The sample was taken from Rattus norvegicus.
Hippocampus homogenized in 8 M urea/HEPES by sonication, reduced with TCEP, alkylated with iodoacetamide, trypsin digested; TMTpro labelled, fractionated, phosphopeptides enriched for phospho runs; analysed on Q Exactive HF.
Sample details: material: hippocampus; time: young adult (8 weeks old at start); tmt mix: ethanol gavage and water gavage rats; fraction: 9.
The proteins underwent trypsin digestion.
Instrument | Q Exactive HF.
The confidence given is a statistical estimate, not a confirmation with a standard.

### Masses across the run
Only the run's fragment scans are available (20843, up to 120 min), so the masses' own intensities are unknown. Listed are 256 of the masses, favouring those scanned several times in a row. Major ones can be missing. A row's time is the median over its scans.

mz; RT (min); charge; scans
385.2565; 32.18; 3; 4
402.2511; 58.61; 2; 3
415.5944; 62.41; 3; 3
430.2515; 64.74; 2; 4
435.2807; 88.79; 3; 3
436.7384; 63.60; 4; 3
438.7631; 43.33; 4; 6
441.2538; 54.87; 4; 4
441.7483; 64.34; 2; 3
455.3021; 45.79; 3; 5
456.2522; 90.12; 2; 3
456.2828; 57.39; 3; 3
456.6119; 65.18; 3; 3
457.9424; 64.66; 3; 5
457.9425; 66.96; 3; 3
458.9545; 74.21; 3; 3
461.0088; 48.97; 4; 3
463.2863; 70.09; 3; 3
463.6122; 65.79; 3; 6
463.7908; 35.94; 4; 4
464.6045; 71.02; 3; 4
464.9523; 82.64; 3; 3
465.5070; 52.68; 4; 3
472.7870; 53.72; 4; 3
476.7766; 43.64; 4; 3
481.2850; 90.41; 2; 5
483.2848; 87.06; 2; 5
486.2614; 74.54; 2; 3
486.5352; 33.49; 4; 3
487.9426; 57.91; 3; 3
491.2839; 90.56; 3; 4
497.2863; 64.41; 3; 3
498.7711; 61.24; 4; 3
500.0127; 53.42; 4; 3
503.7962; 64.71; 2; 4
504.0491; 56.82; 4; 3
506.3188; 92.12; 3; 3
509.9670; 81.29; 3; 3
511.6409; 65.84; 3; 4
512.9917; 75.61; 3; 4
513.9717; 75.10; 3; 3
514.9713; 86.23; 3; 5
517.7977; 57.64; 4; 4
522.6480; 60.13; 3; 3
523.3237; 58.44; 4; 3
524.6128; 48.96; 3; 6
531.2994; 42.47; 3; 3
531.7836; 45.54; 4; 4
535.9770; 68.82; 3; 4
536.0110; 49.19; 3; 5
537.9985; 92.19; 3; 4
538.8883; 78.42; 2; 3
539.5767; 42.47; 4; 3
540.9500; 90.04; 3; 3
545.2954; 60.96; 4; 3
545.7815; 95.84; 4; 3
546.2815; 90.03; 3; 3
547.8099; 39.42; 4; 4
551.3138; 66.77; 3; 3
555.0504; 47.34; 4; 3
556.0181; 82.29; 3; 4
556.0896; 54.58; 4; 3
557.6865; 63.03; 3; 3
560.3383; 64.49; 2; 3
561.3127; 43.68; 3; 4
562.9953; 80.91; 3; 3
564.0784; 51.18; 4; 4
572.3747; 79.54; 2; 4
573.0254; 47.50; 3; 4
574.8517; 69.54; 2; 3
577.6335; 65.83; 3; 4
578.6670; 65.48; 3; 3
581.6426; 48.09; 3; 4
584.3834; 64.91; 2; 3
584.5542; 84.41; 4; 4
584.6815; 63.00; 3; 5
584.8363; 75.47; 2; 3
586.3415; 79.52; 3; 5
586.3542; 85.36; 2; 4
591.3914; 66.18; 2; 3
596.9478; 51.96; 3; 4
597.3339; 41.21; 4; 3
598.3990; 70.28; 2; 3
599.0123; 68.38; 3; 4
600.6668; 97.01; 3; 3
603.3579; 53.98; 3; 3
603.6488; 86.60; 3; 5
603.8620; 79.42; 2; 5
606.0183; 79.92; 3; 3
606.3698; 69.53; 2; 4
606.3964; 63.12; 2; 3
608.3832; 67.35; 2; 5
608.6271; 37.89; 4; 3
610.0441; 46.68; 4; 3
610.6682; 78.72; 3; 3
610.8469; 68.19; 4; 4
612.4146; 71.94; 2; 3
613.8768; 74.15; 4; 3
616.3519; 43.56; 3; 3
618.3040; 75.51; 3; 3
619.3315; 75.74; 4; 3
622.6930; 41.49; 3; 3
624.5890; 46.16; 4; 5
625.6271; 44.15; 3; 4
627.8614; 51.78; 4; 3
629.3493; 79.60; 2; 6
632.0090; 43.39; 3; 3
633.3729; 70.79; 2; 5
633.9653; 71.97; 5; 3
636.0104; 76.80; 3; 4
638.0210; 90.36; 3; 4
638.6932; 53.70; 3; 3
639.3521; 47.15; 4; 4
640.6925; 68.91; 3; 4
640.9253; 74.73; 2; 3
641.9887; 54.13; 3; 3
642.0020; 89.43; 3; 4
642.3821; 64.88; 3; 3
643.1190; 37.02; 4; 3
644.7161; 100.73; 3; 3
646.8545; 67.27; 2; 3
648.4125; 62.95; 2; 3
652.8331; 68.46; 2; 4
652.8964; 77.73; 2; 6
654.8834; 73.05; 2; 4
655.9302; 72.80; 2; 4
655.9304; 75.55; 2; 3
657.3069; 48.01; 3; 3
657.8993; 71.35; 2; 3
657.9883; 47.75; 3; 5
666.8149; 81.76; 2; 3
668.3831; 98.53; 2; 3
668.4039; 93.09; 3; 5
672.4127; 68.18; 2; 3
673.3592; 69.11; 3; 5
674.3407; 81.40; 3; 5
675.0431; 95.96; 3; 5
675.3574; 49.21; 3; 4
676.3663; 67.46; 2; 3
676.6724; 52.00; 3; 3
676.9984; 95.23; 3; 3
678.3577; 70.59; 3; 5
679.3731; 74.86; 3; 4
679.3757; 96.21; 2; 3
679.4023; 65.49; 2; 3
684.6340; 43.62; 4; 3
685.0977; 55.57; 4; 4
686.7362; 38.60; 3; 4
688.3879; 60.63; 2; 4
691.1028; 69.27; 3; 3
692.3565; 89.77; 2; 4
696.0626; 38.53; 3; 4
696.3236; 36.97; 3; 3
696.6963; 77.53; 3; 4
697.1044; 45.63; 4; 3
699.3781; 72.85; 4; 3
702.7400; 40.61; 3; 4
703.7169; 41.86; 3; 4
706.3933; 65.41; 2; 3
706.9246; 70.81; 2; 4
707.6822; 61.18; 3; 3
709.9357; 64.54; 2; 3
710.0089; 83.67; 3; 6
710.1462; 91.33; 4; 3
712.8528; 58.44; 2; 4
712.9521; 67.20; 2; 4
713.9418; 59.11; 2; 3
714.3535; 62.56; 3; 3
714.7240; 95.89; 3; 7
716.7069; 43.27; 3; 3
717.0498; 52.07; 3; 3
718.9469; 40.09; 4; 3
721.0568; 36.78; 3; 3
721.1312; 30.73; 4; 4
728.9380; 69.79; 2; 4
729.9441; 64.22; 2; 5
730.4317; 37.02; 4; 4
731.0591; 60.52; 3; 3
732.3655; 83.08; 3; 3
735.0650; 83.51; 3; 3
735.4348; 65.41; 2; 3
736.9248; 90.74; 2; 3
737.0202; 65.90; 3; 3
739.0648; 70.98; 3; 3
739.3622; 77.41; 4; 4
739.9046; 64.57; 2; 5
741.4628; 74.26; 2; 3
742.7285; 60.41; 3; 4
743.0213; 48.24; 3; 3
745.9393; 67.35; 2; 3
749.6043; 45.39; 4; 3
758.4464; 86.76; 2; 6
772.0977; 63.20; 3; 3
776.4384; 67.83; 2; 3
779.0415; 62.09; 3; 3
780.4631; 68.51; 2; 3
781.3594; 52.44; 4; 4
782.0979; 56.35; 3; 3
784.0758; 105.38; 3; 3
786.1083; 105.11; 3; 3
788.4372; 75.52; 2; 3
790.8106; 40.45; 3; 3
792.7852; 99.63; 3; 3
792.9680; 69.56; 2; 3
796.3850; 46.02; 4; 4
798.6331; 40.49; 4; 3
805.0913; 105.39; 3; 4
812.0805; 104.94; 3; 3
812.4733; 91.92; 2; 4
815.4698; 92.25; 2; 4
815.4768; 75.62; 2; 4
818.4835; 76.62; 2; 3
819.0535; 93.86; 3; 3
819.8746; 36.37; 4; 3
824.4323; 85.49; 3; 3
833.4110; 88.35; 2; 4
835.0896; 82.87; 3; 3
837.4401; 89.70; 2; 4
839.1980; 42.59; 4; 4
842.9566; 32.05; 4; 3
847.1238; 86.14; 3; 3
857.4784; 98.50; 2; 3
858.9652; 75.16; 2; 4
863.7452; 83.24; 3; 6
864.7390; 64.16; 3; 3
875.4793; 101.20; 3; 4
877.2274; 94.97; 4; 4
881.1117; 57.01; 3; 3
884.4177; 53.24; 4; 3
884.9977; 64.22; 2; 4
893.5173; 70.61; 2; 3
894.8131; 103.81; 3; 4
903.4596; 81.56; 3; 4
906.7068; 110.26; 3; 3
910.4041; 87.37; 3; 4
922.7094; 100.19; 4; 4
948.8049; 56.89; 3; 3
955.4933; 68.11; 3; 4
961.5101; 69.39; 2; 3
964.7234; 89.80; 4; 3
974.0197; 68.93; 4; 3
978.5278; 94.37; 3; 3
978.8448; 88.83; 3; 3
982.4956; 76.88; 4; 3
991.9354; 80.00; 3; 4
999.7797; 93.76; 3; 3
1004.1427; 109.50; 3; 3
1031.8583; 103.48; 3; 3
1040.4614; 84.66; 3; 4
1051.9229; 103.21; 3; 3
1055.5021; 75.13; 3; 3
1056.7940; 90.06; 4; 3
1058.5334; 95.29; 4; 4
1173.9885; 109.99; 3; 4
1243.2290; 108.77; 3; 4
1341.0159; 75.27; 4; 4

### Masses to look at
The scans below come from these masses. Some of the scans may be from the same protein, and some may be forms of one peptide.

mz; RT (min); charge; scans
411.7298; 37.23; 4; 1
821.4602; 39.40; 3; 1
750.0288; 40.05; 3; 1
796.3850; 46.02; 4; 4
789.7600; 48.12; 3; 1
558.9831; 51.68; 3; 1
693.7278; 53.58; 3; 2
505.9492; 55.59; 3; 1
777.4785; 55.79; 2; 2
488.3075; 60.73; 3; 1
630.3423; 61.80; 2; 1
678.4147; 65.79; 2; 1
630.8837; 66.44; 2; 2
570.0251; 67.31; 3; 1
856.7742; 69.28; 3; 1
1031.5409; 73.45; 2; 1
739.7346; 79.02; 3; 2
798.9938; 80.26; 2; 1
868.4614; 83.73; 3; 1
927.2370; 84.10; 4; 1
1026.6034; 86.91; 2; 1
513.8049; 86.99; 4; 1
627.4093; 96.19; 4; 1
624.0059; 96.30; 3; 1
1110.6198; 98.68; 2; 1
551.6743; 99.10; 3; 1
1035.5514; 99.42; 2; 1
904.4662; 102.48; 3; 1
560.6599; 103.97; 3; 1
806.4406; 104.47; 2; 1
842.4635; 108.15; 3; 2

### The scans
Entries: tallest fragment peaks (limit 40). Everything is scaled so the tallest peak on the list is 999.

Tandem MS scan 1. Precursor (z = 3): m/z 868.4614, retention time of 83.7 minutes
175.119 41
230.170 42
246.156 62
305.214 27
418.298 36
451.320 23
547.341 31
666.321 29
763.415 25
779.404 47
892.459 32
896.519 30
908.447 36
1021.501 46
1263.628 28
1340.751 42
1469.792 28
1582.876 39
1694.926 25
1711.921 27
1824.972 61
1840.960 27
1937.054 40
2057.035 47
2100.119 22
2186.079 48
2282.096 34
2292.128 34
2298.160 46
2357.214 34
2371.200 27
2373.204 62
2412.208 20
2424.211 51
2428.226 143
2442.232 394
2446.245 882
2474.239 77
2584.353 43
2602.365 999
Proposed sequence: [TMTpro]-LESEEELEK[TMTpro]ELYQEAR
Match confidence: high
From: Metaxin-1 (Mtx1, A0A0G2JU49)
Identified fragments:
175.119	y_1
246.156	y_2
305.214	intact tag
418.298	b_1
547.341	b_2
666.321	y_5
763.415	b_4
779.404	y_6
892.459	b_5
908.447	y_7
1021.501	b_6
1263.628	b_8
1340.751	y_8
1469.792	y_9
1582.876	y_10
1711.921	y_11
1824.972	b_10
1840.960	y_12
2057.035	y_14
2186.079	y_15

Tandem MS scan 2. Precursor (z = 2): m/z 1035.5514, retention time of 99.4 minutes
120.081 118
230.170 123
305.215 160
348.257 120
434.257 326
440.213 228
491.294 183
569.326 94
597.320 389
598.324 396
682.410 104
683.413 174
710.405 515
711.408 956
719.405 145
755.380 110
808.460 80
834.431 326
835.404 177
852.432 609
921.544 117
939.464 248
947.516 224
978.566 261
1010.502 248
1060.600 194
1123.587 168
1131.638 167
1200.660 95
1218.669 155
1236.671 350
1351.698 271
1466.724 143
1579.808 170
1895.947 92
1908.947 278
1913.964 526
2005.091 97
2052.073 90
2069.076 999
Proposed sequence: [TMTpro]-WLDDLLASPPPNSGGAR
Match confidence: high
From: Tankyrase 1 binding protein 1 (Tnks1bp1, D3ZF26)
Identified fragments:
305.215	intact tag
491.294	b_1
719.405	b_3
755.380	y_8
834.431	b_4
835.404	y_9-NH3
852.432	y_9
939.464	y_10
947.516	b_5
1010.502	y_11
1060.600	b_6
1123.587	y_12
1131.638	b_7
1200.660	b_8-H2O
1218.669	b_8
1236.671	y_13
1351.698	y_14
1466.724	y_15
1579.808	y_16

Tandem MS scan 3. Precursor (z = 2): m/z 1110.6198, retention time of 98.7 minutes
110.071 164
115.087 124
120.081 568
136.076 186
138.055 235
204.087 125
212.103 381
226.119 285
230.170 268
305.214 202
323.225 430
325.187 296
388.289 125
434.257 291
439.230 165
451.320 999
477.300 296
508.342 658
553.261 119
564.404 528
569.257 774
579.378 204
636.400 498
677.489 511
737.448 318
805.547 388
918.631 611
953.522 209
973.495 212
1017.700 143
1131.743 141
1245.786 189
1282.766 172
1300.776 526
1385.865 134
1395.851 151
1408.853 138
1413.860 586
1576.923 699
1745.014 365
Proposed sequence: NAPNLNSTYNNVLQLIK[TMTpro]
Match confidence: high
From: Vacuolar protein sorting 13 homolog A (Vps13a, A0A8I5ZVN0)
Identified fragments:
136.076	Y immonium
305.214	intact tag
325.187	internal PNL
439.230	internal PNLN
451.320	y_1
564.404	y_2
677.489	y_3
805.547	y_4
918.631	y_5
1017.700	y_6
1131.743	y_7
1245.786	y_8
1408.853	y_9

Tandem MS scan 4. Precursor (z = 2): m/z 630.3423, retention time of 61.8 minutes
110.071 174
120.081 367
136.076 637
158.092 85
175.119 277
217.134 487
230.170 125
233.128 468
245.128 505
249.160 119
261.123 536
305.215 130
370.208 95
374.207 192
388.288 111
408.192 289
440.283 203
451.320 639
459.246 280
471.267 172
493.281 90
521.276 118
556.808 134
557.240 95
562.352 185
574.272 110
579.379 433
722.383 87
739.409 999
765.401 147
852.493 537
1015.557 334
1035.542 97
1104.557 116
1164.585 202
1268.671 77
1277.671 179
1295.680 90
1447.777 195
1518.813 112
Proposed sequence: FPYLC[Carbamidomethyl]QK[TMTpro]
Match confidence: high
From: Sodium-dependent neutral amino acid transporter SLC6A17 (Slc6a17, P31662) (or a close relative)
Identified fragments:
120.081	F immonium
136.076	Y immonium
217.134	a_2
233.128	internal PY-CO
245.128	b_2
261.123	internal PY
305.215	intact tag
374.207	internal PYL
408.192	b_3
451.320	y_1
493.281	a_4
521.276	b_4
556.808	y_6++
562.352	y_2-NH3
579.379	y_2
722.383	y_3-NH3
739.409	y_3
852.493	y_4
1015.557	y_5

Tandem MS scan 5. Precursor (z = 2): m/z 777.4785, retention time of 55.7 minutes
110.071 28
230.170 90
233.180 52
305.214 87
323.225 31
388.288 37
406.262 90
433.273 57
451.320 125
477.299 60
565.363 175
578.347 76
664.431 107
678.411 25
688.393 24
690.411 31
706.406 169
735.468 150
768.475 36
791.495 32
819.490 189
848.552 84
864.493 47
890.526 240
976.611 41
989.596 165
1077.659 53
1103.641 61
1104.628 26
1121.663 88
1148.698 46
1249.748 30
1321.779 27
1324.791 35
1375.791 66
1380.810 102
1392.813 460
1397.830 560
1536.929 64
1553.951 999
Proposed sequence: [TMTpro]-TATQLAVNK[TMTpro]
Match confidence: high
From: T-complex protein 1 subunit eta (Cct7, A0A8I6AR12)
Identified fragments:
305.214	intact tag
406.262	b_1
451.320	y_1
477.299	b_2
565.363	y_2
578.347	b_3
664.431	y_3
678.411	a_4
688.393	b_4-H2O
706.406	b_4
735.468	y_4
768.475	parent-H2O++
791.495	a_5
819.490	b_5
848.552	y_5
890.526	b_6
976.611	y_6
989.596	b_7
1077.659	y_7
1103.641	b_8
1148.698	y_8
1553.951	parent

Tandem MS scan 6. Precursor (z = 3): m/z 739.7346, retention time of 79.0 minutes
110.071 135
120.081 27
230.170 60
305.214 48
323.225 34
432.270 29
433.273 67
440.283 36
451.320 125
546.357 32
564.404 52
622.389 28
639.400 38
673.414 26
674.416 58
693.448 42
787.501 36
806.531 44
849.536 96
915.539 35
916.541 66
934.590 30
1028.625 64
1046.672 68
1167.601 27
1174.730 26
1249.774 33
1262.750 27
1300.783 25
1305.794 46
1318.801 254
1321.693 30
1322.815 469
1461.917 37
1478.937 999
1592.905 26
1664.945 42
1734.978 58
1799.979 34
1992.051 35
Proposed sequence: [TMTpro]-FFEM[Oxidation]IENHPLSTK[TMTpro]
Match confidence: fairly high
From: Ubiquitin conjugation factor E4 (Ube4b, A0A8I6GAW9)
Identified fragments:
110.071	H immonium
120.081	F immonium
305.214	intact tag
451.320	y_1
639.400	y_3
849.536	y_5
1167.601	b_7-CH4SO
Looks chimeric with: [TMTpro]-QLQLELK[TMTpro]/2 at m/z 740.47, with b_2 546.357, y_2 564.404, b_3 674.416, y_3 693.448, b_4 787.501, y_4 806.531, b_5 916.541, y_5 934.590

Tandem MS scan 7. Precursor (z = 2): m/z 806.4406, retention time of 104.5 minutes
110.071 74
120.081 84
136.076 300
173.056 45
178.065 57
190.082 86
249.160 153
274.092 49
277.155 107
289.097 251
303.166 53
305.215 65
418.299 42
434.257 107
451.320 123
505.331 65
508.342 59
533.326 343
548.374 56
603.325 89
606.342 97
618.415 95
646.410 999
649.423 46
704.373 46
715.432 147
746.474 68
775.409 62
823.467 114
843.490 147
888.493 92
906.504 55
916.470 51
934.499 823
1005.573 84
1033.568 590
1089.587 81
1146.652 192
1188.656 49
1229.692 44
Proposed sequence: [TMTpro]-EVIC[Carbamidomethyl]QVLYLGN
Match confidence: high
From: OX-2 membrane glycoprotein (Cd200, P04218)
Identified fragments:
136.076	Y immonium
173.056	y_2-NH3
190.082	y_2
249.160	internal LY-CO
277.155	internal LY
289.097	internal C[Carbamidomethyl]Q
303.166	y_3
305.215	intact tag
434.257	b_1
505.331	a_2
533.326	b_2
618.415	a_3
646.410	b_3
906.504	a_5
934.499	b_5
1005.573	a_6
1033.568	b_6
1146.652	b_7

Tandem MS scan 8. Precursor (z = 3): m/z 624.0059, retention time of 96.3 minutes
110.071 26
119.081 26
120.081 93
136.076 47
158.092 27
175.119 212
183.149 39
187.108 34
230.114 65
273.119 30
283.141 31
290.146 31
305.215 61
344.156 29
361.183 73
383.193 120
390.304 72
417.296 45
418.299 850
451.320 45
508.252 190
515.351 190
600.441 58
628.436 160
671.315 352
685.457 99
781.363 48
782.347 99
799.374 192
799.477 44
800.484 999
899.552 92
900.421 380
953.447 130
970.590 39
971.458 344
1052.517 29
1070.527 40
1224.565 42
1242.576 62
Proposed sequence: [TMTpro]-LPIGDVATQYFADR
Match confidence: high
From: T-complex protein 1 subunit eta (Cct7, A0A8I6AR12)
Identified fragments:
120.081	F immonium
136.076	Y immonium
158.092	y_1-NH3
175.119	y_1
230.114	internal TQ
273.119	y_2-NH3
290.146	y_2
305.215	intact tag
344.156	y_3-NH3
361.183	y_3
383.193	internal PIGD
390.304	a_1
418.299	b_1
508.252	y_4
515.351	b_2
600.441	a_3
628.436	b_3
671.315	y_5
685.457	b_4
781.363	y_6-H2O
782.347	y_6-NH3
799.374	y_6
800.484	b_5
899.552	b_6
900.421	y_7
953.447	y_8-H2O
970.590	b_7
971.458	y_8
1052.517	y_9-H2O
1070.527	y_9
1224.565	y_11-H2O
1242.576	y_11

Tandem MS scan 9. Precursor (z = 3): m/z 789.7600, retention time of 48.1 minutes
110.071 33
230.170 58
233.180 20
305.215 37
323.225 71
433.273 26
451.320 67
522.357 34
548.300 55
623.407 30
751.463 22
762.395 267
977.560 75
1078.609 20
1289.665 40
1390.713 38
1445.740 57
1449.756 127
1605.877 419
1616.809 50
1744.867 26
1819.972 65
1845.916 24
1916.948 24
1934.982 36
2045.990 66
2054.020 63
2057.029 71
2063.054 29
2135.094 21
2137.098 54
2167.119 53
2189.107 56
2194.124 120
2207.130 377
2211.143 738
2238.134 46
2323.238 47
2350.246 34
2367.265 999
Proposed sequence: [TMTpro]-QDVDIREETPEQTAK[TMTpro]
Match confidence: high
From: Intraflagellar transport protein 81 homolog (Ift81, P83829)
Identified fragments:
305.215	intact tag
433.273	b_1
451.320	y_1
522.357	y_2
548.300	b_2
623.407	y_3
751.463	y_4
762.395	b_4
977.560	y_6
1078.609	y_7
1289.665	b_8
1390.713	b_9
1605.877	y_11
1616.809	b_11
1744.867	b_12
1819.972	y_13
1845.916	b_13
1916.948	b_14
2367.265	parent

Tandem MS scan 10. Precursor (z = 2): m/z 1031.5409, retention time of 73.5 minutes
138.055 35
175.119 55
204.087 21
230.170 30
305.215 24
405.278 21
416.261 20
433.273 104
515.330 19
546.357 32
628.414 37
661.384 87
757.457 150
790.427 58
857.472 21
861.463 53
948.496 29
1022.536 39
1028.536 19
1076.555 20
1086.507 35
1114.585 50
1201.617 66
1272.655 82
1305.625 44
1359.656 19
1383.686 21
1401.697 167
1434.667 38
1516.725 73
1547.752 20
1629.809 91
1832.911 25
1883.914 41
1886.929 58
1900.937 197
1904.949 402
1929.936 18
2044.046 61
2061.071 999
Proposed sequence: [TMTpro]-QLDEASGANDEIVQLR
Match confidence: high
From: Citron rho-interacting kinase (Cit, E9PSL7)
Identified fragments:
175.119	y_1
305.215	intact tag
405.278	a_1
416.261	y_3
433.273	b_1
515.330	y_4
546.357	b_2
628.414	y_5
661.384	b_3
757.457	y_6
790.427	b_4
861.463	b_5
948.496	b_6
1022.536	parent-H2O++
1076.555	b_8
1114.585	y_10
1201.617	y_11
1272.655	y_12
1305.625	b_10
1383.686	y_13-H2O
1401.697	y_13
1434.667	b_11
1516.725	y_14
1547.752	b_12
1629.809	y_15

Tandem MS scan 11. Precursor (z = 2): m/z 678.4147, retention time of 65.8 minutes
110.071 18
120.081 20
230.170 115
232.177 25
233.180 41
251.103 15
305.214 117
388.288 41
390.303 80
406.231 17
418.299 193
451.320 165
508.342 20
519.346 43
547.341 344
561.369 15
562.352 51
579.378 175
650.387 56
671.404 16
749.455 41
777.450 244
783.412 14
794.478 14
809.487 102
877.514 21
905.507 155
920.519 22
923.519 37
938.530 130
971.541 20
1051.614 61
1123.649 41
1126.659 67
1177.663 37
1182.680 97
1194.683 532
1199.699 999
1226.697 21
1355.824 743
Proposed sequence: [TMTpro]-LEMVAGK[TMTpro]
Match confidence: medium
From: histidine--tRNA ligase (Hars2, F1M9C9), if the peptide is right
Identified fragments:
305.214	intact tag
390.303	a_1
418.299	b_1
451.320	y_1
508.342	y_2
519.346	a_2
547.341	b_2
561.369	y_3-H2O
562.352	y_3-NH3
579.378	y_3
650.387	a_3
749.455	a_4
777.450	b_4
809.487	y_5
877.514	a_6
905.507	b_6
920.519	y_6-H2O
938.530	y_6
1355.824	parent

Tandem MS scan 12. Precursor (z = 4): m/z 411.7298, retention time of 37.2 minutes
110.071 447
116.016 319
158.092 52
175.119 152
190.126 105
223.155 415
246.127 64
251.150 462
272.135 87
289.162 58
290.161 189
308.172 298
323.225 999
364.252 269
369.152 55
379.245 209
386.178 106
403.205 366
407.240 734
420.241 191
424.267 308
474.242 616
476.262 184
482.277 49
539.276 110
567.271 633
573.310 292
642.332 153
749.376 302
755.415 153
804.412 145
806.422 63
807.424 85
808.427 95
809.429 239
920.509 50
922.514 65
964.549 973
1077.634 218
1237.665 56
Proposed sequence: [TMTpro]-HLGVC[Carbamidomethyl]ISVANNR
Match confidence: low
Runners-up: [TMTpro]-HIGVC[Carbamidomethyl]ISVANNR (very low)
These differ only by I and L, which have the same mass.
From: Heterogeneous nuclear ribonucleoprotein Q (Syncrip, Q7TP47)
Identified fragments (first sequence):
110.071	H immonium
158.092	y_1-NH3
175.119	y_1
272.135	y_2-NH3
289.162	y_2
386.178	y_3-NH3
403.205	y_3
474.242	y_4
573.310	y_5
642.332	y_6-H2O
755.415	y_7-H2O

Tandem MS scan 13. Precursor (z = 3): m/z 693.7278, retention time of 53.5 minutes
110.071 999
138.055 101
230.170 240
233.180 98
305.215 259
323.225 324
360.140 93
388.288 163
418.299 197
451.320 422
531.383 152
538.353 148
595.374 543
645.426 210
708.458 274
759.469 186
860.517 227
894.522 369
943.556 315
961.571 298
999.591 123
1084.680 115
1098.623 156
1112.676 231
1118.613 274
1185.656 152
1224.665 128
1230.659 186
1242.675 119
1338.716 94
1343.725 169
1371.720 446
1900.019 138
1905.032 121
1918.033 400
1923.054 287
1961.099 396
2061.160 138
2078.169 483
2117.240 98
Proposed sequence: [TMTpro]-LLNNTTHSGEIGSK[TMTpro]
Match confidence: high
From: Phosphodiesterase (Pde7b, A0A8I6AIQ8)
Identified fragments:
110.071	H immonium
305.215	intact tag
418.299	b_1
451.320	y_1
531.383	b_2
538.353	y_2
595.374	y_3
645.426	b_3
708.458	y_4
759.469	b_4
860.517	b_5
894.522	y_6
943.556	b_6-H2O
961.571	b_6
1098.623	b_7
1118.613	y_8
1185.656	b_8
1224.665	b_9-H2O
1242.675	b_9
1343.725	a_10
1371.720	b_10

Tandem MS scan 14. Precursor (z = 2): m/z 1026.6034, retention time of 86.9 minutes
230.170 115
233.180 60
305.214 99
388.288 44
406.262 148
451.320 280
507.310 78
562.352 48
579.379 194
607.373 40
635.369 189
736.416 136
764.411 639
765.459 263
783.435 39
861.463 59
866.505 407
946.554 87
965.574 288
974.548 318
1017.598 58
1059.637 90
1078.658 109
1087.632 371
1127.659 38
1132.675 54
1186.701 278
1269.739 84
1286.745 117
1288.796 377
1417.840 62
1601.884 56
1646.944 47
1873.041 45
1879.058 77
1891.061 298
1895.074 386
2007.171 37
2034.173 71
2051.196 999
Proposed sequence: [TMTpro]-TTQEPLIVTWQK[TMTpro]
Match confidence: high
From: OX-2 membrane glycoprotein (Cd200, P04218)
Identified fragments:
305.214	intact tag
406.262	b_1
451.320	y_1
507.310	b_2
562.352	y_2-NH3
579.379	y_2
607.373	a_3
635.369	b_3
736.416	a_4
764.411	b_4
765.459	y_3
861.463	b_5
866.505	y_4
946.554	a_6
965.574	y_5
974.548	b_6
1017.598	parent-H2O++
1059.637	a_7
1078.658	y_6
1087.632	b_7
1186.701	b_8
1269.739	b_9-H2O
1288.796	y_8
1417.840	y_9
1601.884	b_11
1646.944	y_11

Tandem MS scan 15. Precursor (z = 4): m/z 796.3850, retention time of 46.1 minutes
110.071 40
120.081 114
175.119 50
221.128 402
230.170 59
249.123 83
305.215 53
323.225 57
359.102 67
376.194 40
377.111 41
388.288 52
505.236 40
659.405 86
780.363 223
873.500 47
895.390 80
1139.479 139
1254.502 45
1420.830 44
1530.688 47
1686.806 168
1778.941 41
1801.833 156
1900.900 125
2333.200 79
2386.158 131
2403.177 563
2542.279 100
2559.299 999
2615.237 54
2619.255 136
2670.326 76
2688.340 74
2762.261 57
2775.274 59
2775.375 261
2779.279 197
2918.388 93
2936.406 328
Proposed sequence: TFC[Carbamidomethyl]SEPEK[TMTpro]VDK[TMTpro]DNEDFQESNR
Match confidence: fairly high
From: Ceruloplasmin (Cp, P13635)
Identified fragments:
120.081	F immonium
175.119	y_1
221.128	a_2
249.123	b_2
305.215	intact tag
359.102	internal C[Carbamidomethyl]SE-H2O
376.194	y_3
377.111	internal C[Carbamidomethyl]SE
505.236	y_4
659.405	internal PEK[TMTpro]
780.363	y_6
873.500	internal PEK[TMTpro]VD
895.390	y_7
2403.177	b_15
2670.326	y_17-NH3

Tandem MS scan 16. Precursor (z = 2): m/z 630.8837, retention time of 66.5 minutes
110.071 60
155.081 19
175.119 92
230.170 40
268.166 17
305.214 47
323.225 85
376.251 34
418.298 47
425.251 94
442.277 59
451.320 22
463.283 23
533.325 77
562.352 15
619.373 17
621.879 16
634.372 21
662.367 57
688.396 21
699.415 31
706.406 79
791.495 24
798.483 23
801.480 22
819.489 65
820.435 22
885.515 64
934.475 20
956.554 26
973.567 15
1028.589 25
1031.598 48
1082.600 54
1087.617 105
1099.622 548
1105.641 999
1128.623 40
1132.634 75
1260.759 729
Proposed sequence: [TMTpro]-ASVGSLPGLR
Match confidence: high
From: G-protein-signaling modulator 1 (Gpsm1, Q9R080)
Identified fragments:
175.119	y_1
305.214	intact tag
376.251	b_1
425.251	y_4-NH3
442.277	y_4
463.283	b_2
562.352	b_3
619.373	b_4
621.879	parent-H2O++
688.396	b_5-H2O
699.415	y_7
706.406	b_5
791.495	a_6
798.483	y_8
801.480	b_6-H2O
819.489	b_6
885.515	y_9
973.567	b_8
1260.759	parent

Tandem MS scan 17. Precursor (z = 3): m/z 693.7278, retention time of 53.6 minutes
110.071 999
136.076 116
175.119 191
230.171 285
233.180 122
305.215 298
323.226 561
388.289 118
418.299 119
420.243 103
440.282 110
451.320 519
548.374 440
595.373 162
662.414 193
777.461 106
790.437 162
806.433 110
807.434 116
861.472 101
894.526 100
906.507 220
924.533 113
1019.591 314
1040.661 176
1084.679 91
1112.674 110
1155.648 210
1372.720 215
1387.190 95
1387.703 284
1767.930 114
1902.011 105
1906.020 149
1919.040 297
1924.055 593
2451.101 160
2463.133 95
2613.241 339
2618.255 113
The same precursor as scan 13 and at about the same time. Shared peaks include that scan's b_1, y_1, y_3 and y_6.
Proposed sequence: [TMTpro]-LLNNTTHSGEIGSK[TMTpro]
Match confidence: fairly high
From: Phosphodiesterase (Pde7b, A0A8I6AIQ8)
Identified fragments:
110.071	H immonium
305.215	intact tag
418.299	b_1
451.320	y_1
595.373	y_3
806.433	b_13-NH3++
894.526	y_6

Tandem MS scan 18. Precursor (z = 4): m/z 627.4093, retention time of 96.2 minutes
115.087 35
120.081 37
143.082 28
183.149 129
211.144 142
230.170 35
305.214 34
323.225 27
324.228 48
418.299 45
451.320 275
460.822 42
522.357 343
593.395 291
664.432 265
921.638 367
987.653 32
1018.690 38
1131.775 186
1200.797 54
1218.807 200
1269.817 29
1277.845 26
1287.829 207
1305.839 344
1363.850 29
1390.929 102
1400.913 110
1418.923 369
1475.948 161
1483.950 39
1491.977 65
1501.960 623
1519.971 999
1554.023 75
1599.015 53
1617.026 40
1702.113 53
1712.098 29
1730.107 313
Proposed sequence: [TMTpro]-IAK[TMTpro]PLSSLTPLIAAAK[TMTpro]
Match confidence: high
From: Serine/threonine-protein kinase PAK 1 (Pak1, P35465)
Identified fragments:
115.087	internal AA-CO
143.082	internal AA
183.149	internal PL-CO
211.144	internal PL
305.214	intact tag
324.228	internal PLI
418.299	b_1
451.320	y_1
522.357	y_2
593.395	y_3
664.432	y_4
921.638	b_3
987.653	y_7
1018.690	b_4
1131.775	b_5
1200.797	b_6-H2O
1218.807	b_6
1277.845	a_7
1287.829	b_7-H2O
1305.839	b_7
1390.929	a_8
1400.913	b_8-H2O
1418.923	b_8
1491.977	a_9
1501.960	b_9-H2O
1519.971	b_9
1599.015	b_10-H2O
1617.026	b_10
1702.113	a_11
1712.098	b_11-H2O
1730.107	b_11

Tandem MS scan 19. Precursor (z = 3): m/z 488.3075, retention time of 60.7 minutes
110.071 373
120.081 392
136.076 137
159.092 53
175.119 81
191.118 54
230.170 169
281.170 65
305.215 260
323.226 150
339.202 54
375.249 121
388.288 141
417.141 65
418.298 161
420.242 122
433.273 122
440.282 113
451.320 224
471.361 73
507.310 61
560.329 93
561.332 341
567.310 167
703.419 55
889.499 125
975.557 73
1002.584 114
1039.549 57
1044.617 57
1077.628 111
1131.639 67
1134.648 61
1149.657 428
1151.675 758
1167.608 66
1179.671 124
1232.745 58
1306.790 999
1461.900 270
Proposed sequence: unidentified

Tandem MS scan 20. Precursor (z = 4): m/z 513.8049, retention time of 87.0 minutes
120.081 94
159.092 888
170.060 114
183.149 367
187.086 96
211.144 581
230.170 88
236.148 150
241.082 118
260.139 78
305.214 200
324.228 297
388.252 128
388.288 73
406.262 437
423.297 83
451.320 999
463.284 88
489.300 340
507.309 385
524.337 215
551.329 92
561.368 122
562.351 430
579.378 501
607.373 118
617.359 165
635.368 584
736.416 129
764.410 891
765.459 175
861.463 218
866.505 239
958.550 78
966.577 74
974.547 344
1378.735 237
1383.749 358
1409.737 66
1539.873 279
Same neutral mass as scan 14, at another charge and at about the same time. The peaks in common include that scan's b_3, b_4, b_5, b_6, y_1, y_2, y_3 and y_4.
Proposed sequence: [TMTpro]-TTQEPLIVTWQK[TMTpro]
Match confidence: high
From: OX-2 membrane glycoprotein (Cd200, P04218)
Identified fragments:
159.092	W immonium
183.149	internal PL-CO
211.144	internal PL
305.214	intact tag
324.228	internal PLI
406.262	b_1
423.297	internal PLIV
451.320	y_1
489.300	b_2-H2O
507.309	b_2
561.368	y_2-H2O
562.351	y_2-NH3
579.378	y_2
607.373	a_3
617.359	b_3-H2O
635.368	b_3
736.416	a_4
764.410	b_4
765.459	y_3
861.463	b_5
866.505	y_4
974.547	b_6

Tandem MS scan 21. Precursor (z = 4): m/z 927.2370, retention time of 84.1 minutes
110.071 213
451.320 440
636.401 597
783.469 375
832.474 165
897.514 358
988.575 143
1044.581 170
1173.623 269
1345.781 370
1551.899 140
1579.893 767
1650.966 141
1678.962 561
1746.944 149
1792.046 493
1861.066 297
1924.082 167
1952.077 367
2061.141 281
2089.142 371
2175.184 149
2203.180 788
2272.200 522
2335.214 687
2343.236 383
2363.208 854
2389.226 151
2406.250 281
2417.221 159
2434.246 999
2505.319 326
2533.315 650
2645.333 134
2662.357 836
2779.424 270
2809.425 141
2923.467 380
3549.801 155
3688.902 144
Proposed sequence: [TMTpro]-EVLADRPLFPHVLC[Carbamidomethyl]HNC[Carbamidomethyl]AVEFNFGQK[TMTpro]
Match confidence: high
From: Heterogeneous nuclear ribonucleoprotein U (Hnrnpu, Q6IMY8)
Identified fragments:
110.071	H immonium
451.320	y_1
636.401	y_3
783.469	y_4
832.474	b_5
897.514	y_5
988.575	b_6
1044.581	y_6
1173.623	y_7
1345.781	b_9
1551.899	a_11
1579.893	b_11
1650.966	a_12
1678.962	b_12
1792.046	b_13
1924.082	a_14
1952.077	b_14
2061.141	a_15
2089.142	b_15
2175.184	a_16
2203.180	b_16
2335.214	a_17
2363.208	b_17
2406.250	a_18
2417.221	b_18-NH3
2434.246	b_18
2505.319	a_19
2533.315	b_19
2645.333	b_20-NH3
2662.357	b_20
2809.425	b_21
2923.467	b_22

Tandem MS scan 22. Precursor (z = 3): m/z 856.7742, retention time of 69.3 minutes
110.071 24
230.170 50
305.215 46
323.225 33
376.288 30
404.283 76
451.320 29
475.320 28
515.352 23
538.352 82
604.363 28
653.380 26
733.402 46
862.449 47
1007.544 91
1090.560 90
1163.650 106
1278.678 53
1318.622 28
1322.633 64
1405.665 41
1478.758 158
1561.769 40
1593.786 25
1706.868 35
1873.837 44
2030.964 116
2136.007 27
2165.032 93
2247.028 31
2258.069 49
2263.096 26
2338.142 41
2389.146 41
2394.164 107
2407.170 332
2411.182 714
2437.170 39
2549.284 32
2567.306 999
Proposed sequence: [TMTpro]-VAEEELDAEDRPAWN[Deamidated]SK[TMTpro]
Match confidence: high
From: Sodium-dependent neutral amino acid transporter SLC6A17 (Slc6a17, P31662)
Identified fragments:
305.215	intact tag
376.288	a_1
404.283	b_1
451.320	y_1
475.320	b_2
538.352	y_2
604.363	b_3
653.380	y_3
733.402	b_4
862.449	b_5
1007.544	y_6
1090.560	b_7
1163.650	y_7
1278.678	y_8
1405.665	b_10
1478.758	y_10
1561.769	b_11
1593.786	y_11
1706.868	y_12
2030.964	b_15
2165.032	y_16

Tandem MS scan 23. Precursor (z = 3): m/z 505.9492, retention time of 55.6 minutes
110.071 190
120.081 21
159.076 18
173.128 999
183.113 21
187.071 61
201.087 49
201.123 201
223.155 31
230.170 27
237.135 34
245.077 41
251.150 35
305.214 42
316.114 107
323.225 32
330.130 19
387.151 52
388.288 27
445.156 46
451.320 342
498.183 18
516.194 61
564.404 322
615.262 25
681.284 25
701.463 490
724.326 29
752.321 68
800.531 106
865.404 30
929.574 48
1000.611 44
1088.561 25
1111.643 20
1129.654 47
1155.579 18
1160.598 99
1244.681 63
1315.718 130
Proposed sequence: SLADEAEVHLK[TMTpro]
Match confidence: high
From: Growth arrest-specific protein 7 (Gas7, A0A8I5ZM72)
Identified fragments:
110.071	H immonium
159.076	internal AD-CO
173.128	a_2
183.113	b_2-H2O
187.071	internal AD
201.087	internal EA
201.123	b_2
223.155	internal HL-CO
237.135	internal VH
245.077	internal DE
251.150	internal HL
305.214	intact tag
316.114	internal ADE
330.130	internal EAE
387.151	internal ADEA
445.156	internal DEAE
451.320	y_1
564.404	y_2
701.463	y_3
800.531	y_4
929.574	y_5
1000.611	y_6
1111.643	y_7-H2O
1129.654	y_7
1244.681	y_8
1315.718	y_9

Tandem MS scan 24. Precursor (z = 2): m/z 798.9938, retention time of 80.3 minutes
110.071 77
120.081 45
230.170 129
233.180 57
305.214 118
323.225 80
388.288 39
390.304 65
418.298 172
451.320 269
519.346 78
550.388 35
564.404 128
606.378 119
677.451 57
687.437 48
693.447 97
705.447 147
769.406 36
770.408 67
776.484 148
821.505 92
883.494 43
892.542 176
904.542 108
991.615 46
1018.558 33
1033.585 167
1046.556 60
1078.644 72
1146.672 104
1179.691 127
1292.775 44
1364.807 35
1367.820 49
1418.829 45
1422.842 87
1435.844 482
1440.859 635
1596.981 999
Proposed sequence: [TMTpro]-LTSVAQELK[TMTpro]
Match confidence: high
From: Bicaudal D homolog 2 (Drosophila), isoform CRA_a (Bicd2, Q712J3)
Identified fragments:
305.214	intact tag
390.304	a_1
418.298	b_1
451.320	y_1
519.346	b_2
564.404	y_2
606.378	b_3
677.451	a_4
687.437	b_4-H2O
693.447	y_3
705.447	b_4
776.484	b_5
821.505	y_4
892.542	y_5
904.542	b_6
991.615	y_6
1033.585	b_7
1078.644	y_7
1146.672	b_8
1179.691	y_8
1596.981	parent

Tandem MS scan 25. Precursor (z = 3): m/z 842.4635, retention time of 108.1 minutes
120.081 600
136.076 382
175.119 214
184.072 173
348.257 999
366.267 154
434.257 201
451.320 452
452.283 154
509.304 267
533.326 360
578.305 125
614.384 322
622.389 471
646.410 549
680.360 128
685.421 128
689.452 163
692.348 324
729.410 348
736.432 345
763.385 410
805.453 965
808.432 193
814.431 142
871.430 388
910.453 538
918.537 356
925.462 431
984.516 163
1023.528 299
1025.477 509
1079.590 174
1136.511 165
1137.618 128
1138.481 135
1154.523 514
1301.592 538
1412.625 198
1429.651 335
Against scan 7, the neutral mass is about 913.50 Da heavier. The peaks in common include scan 7's b_1, b_2 and b_3.
Proposed sequence: [TMTpro]-EVIC[Trioxidation]QVLYLGNVIDYK[TMTpro]
Match confidence: fairly high
From: OX-2 membrane glycoprotein (Cd200, P04218)
Identified fragments:
136.076	Y immonium
434.257	b_1
451.320	y_1
533.326	b_2
614.384	y_2
646.410	b_3
729.410	y_3
925.462	b_5
1137.618	b_7

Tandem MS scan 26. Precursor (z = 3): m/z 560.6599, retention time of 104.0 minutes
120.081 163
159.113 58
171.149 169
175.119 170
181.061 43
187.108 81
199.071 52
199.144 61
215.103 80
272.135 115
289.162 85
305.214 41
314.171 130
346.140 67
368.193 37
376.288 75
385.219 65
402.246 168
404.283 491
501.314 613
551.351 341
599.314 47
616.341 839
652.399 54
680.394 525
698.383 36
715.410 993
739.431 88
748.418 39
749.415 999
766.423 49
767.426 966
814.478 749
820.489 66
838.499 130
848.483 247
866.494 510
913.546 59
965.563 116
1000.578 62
Proposed sequence: [TMTpro]-VFESVVVDVLNR
Match confidence: high
From: Vacuolar protein sorting 13 homolog A (Vps13a, A0A8I5ZVN0)
Identified fragments:
120.081	F immonium
159.113	internal SV-CO
171.149	internal VV-CO
175.119	y_1
187.108	internal SV
199.144	internal VV
215.103	internal VD
272.135	y_2-NH3
289.162	y_2
305.214	intact tag
314.171	internal VVD
376.288	a_1
385.219	y_3-NH3
402.246	y_3
404.283	b_1
501.314	y_4
551.351	b_2
599.314	y_5-NH3
616.341	y_5
652.399	a_3
680.394	b_3
698.383	y_6-NH3
715.410	y_6
739.431	a_4
749.415	b_4-H2O
767.426	b_4
814.478	y_7
838.499	a_5
848.483	b_5-H2O
866.494	b_5
913.546	y_8
965.563	b_6
1000.578	y_9

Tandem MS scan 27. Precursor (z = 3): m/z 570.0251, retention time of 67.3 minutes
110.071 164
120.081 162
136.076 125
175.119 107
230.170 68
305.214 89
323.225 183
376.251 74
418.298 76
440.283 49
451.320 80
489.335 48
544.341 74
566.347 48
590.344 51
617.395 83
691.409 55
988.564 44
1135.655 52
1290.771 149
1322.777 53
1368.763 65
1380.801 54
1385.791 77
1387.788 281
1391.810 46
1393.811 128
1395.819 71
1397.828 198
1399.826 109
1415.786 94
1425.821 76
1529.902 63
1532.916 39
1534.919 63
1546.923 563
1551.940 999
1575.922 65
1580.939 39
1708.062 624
Proposed sequence: [TMTpro]-LAQLEK[TMTpro]ELR
Match confidence: low
From: Bicaudal D homolog 2 (Drosophila), isoform CRA_a (Bicd2, Q712J3), if the peptide is right
Identified fragments:
175.119	y_1
305.214	intact tag
418.298	b_1
489.335	b_2
617.395	b_3
1290.771	y_8
1708.062	parent

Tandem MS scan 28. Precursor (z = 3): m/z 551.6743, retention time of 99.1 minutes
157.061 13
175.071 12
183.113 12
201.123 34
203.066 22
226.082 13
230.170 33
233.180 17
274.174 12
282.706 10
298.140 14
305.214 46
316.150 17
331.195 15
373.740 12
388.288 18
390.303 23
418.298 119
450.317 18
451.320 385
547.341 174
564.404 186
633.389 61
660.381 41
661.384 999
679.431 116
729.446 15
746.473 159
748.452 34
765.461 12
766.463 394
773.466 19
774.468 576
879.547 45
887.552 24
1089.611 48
Proposed sequence: [TMTpro]-LENIISDLK[TMTpro]
Match confidence: high
From: Vacuolar protein sorting 13 homolog A (Vps13a, A0A8I5ZVN0)
Identified fragments:
175.071	internal SD-CO
183.113	internal IS-H2O
201.123	internal IS
203.066	internal SD
282.706	y_2++
298.140	internal ISD-H2O
305.214	intact tag
316.150	internal ISD
390.303	a_1
418.298	b_1
451.320	y_1
547.341	b_2
564.404	y_2
633.389	a_3
661.384	b_3
679.431	y_3
746.473	a_4
748.452	y_4-H2O
766.463	y_4
774.468	b_4
879.547	y_5
887.552	b_5
1089.611	b_7

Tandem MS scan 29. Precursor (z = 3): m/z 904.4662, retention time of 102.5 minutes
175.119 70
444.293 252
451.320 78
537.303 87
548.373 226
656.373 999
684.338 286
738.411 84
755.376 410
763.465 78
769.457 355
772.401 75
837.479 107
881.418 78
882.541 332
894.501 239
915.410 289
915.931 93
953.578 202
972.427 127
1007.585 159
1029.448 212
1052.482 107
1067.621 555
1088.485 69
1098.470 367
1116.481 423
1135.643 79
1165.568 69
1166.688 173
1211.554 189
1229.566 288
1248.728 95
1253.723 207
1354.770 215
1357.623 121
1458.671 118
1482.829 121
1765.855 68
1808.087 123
Proposed sequence: [TMTpro]-TMM[Oxidation]AC[Carbamidomethyl]GGSIQTSVNALIPDVLGR
Match confidence: fairly high
Runners-up: [TMTpro]-TM[Oxidation]MAC[Carbamidomethyl]GGSIQTSVNALIPDVLGR (very low)
The site of the modification is ambiguous.
From: T-complex protein 1 subunit eta (Cct7, A0A8I6AR12)
Identified fragments (first sequence):
175.119	y_1
444.293	y_4
537.303	b_2
656.373	y_6
684.338	b_3
755.376	b_4
769.457	y_7
882.541	y_8
915.410	b_5
953.578	y_9
972.427	b_6
1029.448	b_7
1052.482	b_8-CH4SO
1067.621	y_10
1088.485	a_8
1098.470	b_8-H2O
1116.481	b_8
1165.568	b_9-CH4SO
1166.688	y_11
1211.554	b_9-H2O
1229.566	b_9
1253.723	y_12
1354.770	y_13
1357.623	b_10
1458.671	b_11
1482.829	y_14
1765.855	b_15-CH4SO

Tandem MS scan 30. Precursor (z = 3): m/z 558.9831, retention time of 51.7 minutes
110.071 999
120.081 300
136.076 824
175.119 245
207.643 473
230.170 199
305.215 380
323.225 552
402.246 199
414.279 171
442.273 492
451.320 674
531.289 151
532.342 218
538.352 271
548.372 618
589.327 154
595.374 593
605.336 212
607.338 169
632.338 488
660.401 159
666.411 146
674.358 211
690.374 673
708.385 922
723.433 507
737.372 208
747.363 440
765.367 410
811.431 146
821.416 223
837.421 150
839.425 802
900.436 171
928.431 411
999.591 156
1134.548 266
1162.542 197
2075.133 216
Proposed sequence: [TMTpro]-NTSTMIGAGSK[TMTpro]
Match confidence: high
From: Serine/threonine-protein kinase PAK 1 (Pak1, P35465)
Identified fragments:
305.215	intact tag
451.320	y_1
538.352	y_2
589.327	b_3-H2O
595.374	y_3
607.338	b_3
666.411	y_4
690.374	b_4-H2O
708.385	b_4
723.433	y_5
811.431	a_5
821.416	b_5-H2O
839.425	b_5

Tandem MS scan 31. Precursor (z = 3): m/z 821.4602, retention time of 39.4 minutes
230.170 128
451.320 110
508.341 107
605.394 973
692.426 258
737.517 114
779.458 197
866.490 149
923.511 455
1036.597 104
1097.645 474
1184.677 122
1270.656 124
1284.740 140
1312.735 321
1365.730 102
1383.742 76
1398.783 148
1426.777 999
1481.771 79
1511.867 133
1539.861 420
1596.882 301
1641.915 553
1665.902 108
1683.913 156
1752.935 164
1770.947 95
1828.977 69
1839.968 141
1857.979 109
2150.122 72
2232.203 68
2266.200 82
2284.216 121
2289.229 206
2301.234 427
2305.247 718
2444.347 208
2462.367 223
Proposed sequence: [TMTpro]-K[TMTpro]STGDSQNLGSSSPGK[TMTpro]
Match confidence: high
From: Growth arrest-specific protein 7 (Gas7, A0A8I5ZM72)
Identified fragments:
451.320	y_1
508.341	y_2
605.394	y_3
692.426	y_4
737.517	b_1
779.458	y_5
866.490	y_6
923.511	y_7
1036.597	y_8
1097.645	b_5
1184.677	b_6
1284.740	a_7
1312.735	b_7
1365.730	y_11
1398.783	a_8
1426.777	b_8
1511.867	a_9
1539.861	b_9
1596.882	b_10
1665.902	b_11-H2O
1683.913	b_11
1752.935	b_12-H2O
1770.947	b_12
1839.968	b_13-H2O
1857.979	b_13
2462.367	parent

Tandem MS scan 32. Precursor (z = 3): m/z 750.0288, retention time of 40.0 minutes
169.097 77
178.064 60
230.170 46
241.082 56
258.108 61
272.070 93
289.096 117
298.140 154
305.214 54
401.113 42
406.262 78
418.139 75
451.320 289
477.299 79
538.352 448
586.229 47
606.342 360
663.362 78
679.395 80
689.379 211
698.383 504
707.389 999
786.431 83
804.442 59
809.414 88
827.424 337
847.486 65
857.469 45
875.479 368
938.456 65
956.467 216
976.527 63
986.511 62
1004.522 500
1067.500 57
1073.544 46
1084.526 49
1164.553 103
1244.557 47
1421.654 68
Proposed sequence: [TMTpro]-TAETPAEC[Carbamidomethyl]QEEC[Carbamidomethyl]SK[TMTpro]
Match confidence: high
From: Tankyrase 1 binding protein 1 (Tnks1bp1, D3ZF26)
Identified fragments:
169.097	internal PA
258.108	internal QE
289.096	internal C[Carbamidomethyl]Q
298.140	internal PAE
305.214	intact tag
406.262	b_1
418.139	internal EC[Carbamidomethyl]Q
451.320	y_1
477.299	b_2
538.352	y_2
586.229	internal PAEC[Carbamidomethyl]Q
606.342	b_3
679.395	a_4
689.379	b_4-H2O
698.383	y_3
707.389	b_4
786.431	b_5-H2O
804.442	b_5
809.414	y_4-H2O
827.424	y_4
847.486	a_6
857.469	b_6-H2O
875.479	b_6
938.456	y_5-H2O
956.467	y_5
976.527	a_7
986.511	b_7-H2O
1004.522	b_7
1067.500	y_6-NH3
1084.526	y_6
1164.553	b_8
1244.557	y_7
1421.654	b_10

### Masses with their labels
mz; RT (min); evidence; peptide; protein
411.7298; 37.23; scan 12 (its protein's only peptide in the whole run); [TMTpro]-HLGVC[Carbamidomethyl]ISVANNR (I or L uncertain); Syncrip (rests on one peptide)
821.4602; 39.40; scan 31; [TMTpro]-K[TMTpro]STGDSQNLGSSSPGK[TMTpro]; Gas7
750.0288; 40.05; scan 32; [TMTpro]-TAETPAEC[Carbamidomethyl]QEEC[Carbamidomethyl]SK[TMTpro]; Tnks1bp1
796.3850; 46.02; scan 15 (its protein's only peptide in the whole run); TFC[Carbamidomethyl]SEPEK[TMTpro]VDK[TMTpro]DNEDFQESNR; Cp (rests on one peptide)
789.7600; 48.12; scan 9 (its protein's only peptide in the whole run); [TMTpro]-QDVDIREETPEQTAK[TMTpro]; Ift81 (rests on one peptide)
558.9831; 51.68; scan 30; [TMTpro]-NTSTMIGAGSK[TMTpro]; Pak1
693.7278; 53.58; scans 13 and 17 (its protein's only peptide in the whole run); [TMTpro]-LLNNTTHSGEIGSK[TMTpro]; Pde7b (rests on one peptide)
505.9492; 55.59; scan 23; SLADEAEVHLK[TMTpro]; Gas7
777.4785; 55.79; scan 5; [TMTpro]-TATQLAVNK[TMTpro]; Cct7
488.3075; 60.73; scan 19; not assigned; -
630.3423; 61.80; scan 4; FPYLC[Carbamidomethyl]QK[TMTpro]; Slc6a17 (or a close relative)
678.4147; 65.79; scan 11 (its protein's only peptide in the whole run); [TMTpro]-LEMVAGK[TMTpro] (uncertain); Hars2, if the peptide is right (rests on one peptide)
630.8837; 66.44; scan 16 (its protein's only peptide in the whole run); [TMTpro]-ASVGSLPGLR; Gpsm1 (rests on one peptide)
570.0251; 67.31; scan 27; [TMTpro]-LAQLEK[TMTpro]ELR (uncertain); Bicd2, if the peptide is right
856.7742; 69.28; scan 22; [TMTpro]-VAEEELDAEDRPAWN[Deamidated]SK[TMTpro]; Slc6a17
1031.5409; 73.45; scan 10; [TMTpro]-QLDEASGANDEIVQLR; Cit
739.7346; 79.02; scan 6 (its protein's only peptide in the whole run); [TMTpro]-FFEM[Oxidation]IENHPLSTK[TMTpro]; Ube4b (rests on one peptide)
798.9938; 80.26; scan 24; [TMTpro]-LTSVAQELK[TMTpro]; Bicd2
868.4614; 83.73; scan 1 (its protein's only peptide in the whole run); [TMTpro]-LESEEELEK[TMTpro]ELYQEAR; Mtx1 (rests on one peptide)
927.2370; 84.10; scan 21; [TMTpro]-EVLADRPLFPHVLC[Carbamidomethyl]HNC[Carbamidomethyl]AVEFNFGQK[TMTpro]; Hnrnpu
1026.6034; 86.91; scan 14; [TMTpro]-TTQEPLIVTWQK[TMTpro]; Cd200
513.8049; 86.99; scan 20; [TMTpro]-TTQEPLIVTWQK[TMTpro]; Cd200
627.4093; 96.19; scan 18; [TMTpro]-IAK[TMTpro]PLSSLTPLIAAAK[TMTpro]; Pak1
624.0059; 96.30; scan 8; [TMTpro]-LPIGDVATQYFADR; Cct7
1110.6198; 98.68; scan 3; NAPNLNSTYNNVLQLIK[TMTpro]; Vps13a
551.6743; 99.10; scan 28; [TMTpro]-LENIISDLK[TMTpro]; Vps13a
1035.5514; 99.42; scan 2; [TMTpro]-WLDDLLASPPPNSGGAR; Tnks1bp1
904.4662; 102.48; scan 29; [TMTpro]-TMM[Oxidation]AC[Carbamidomethyl]GGSIQTSVNALIPDVLGR (site uncertain); Cct7
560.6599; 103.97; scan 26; [TMTpro]-VFESVVVDVLNR; Vps13a
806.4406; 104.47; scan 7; [TMTpro]-EVIC[Carbamidomethyl]QVLYLGN; Cd200
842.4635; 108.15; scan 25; [TMTpro]-EVIC[Trioxidation]QVLYLGNVIDYK[TMTpro]; Cd200

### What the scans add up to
- Scans 2 and 32: 2 peptides of Tankyrase 1 binding protein 1 (Tnks1bp1, D3ZF26). These scans cover residues 219-232 and 679-695 of its 1705 residues.
- Scans 3, 26 and 28: 3 peptides of Vacuolar protein sorting 13 homolog A (Vps13a, A0A8I5ZVN0). These scans cover residues 2-13, 968-984 and 1426-1434 of its 3456 residues.
- Scans 4 and 22: 2 peptides of Sodium-dependent neutral amino acid transporter SLC6A17 (Slc6a17, P31662). These scans cover residues 50-66 and 86-92 of its 727 residues. 1 of the peptides could also come from a close relative.
- Scans 5, 8 and 29: 3 peptides of T-complex protein 1 subunit eta (Cct7, A0A8I6AR12). These scans cover residues 127-135, 293-306 and 322-344 of its 544 residues.
- Scans 7, 14, 20 and 25: 3 peptides of OX-2 membrane glycoprotein (Cd200, P04218). These scans cover residues 55-66 and 211-226 of its 278 residues.
- Scans 18 and 30: 2 peptides of Serine/threonine-protein kinase PAK 1 (Pak1, P35465). These scans cover residues 19-29 and 522-537 of its 544 residues.
- Scans 23 and 31: 2 peptides of Growth arrest-specific protein 7 (Gas7, A0A8I5ZM72). These scans cover residues 151-166 and 281-291 of its 476 residues.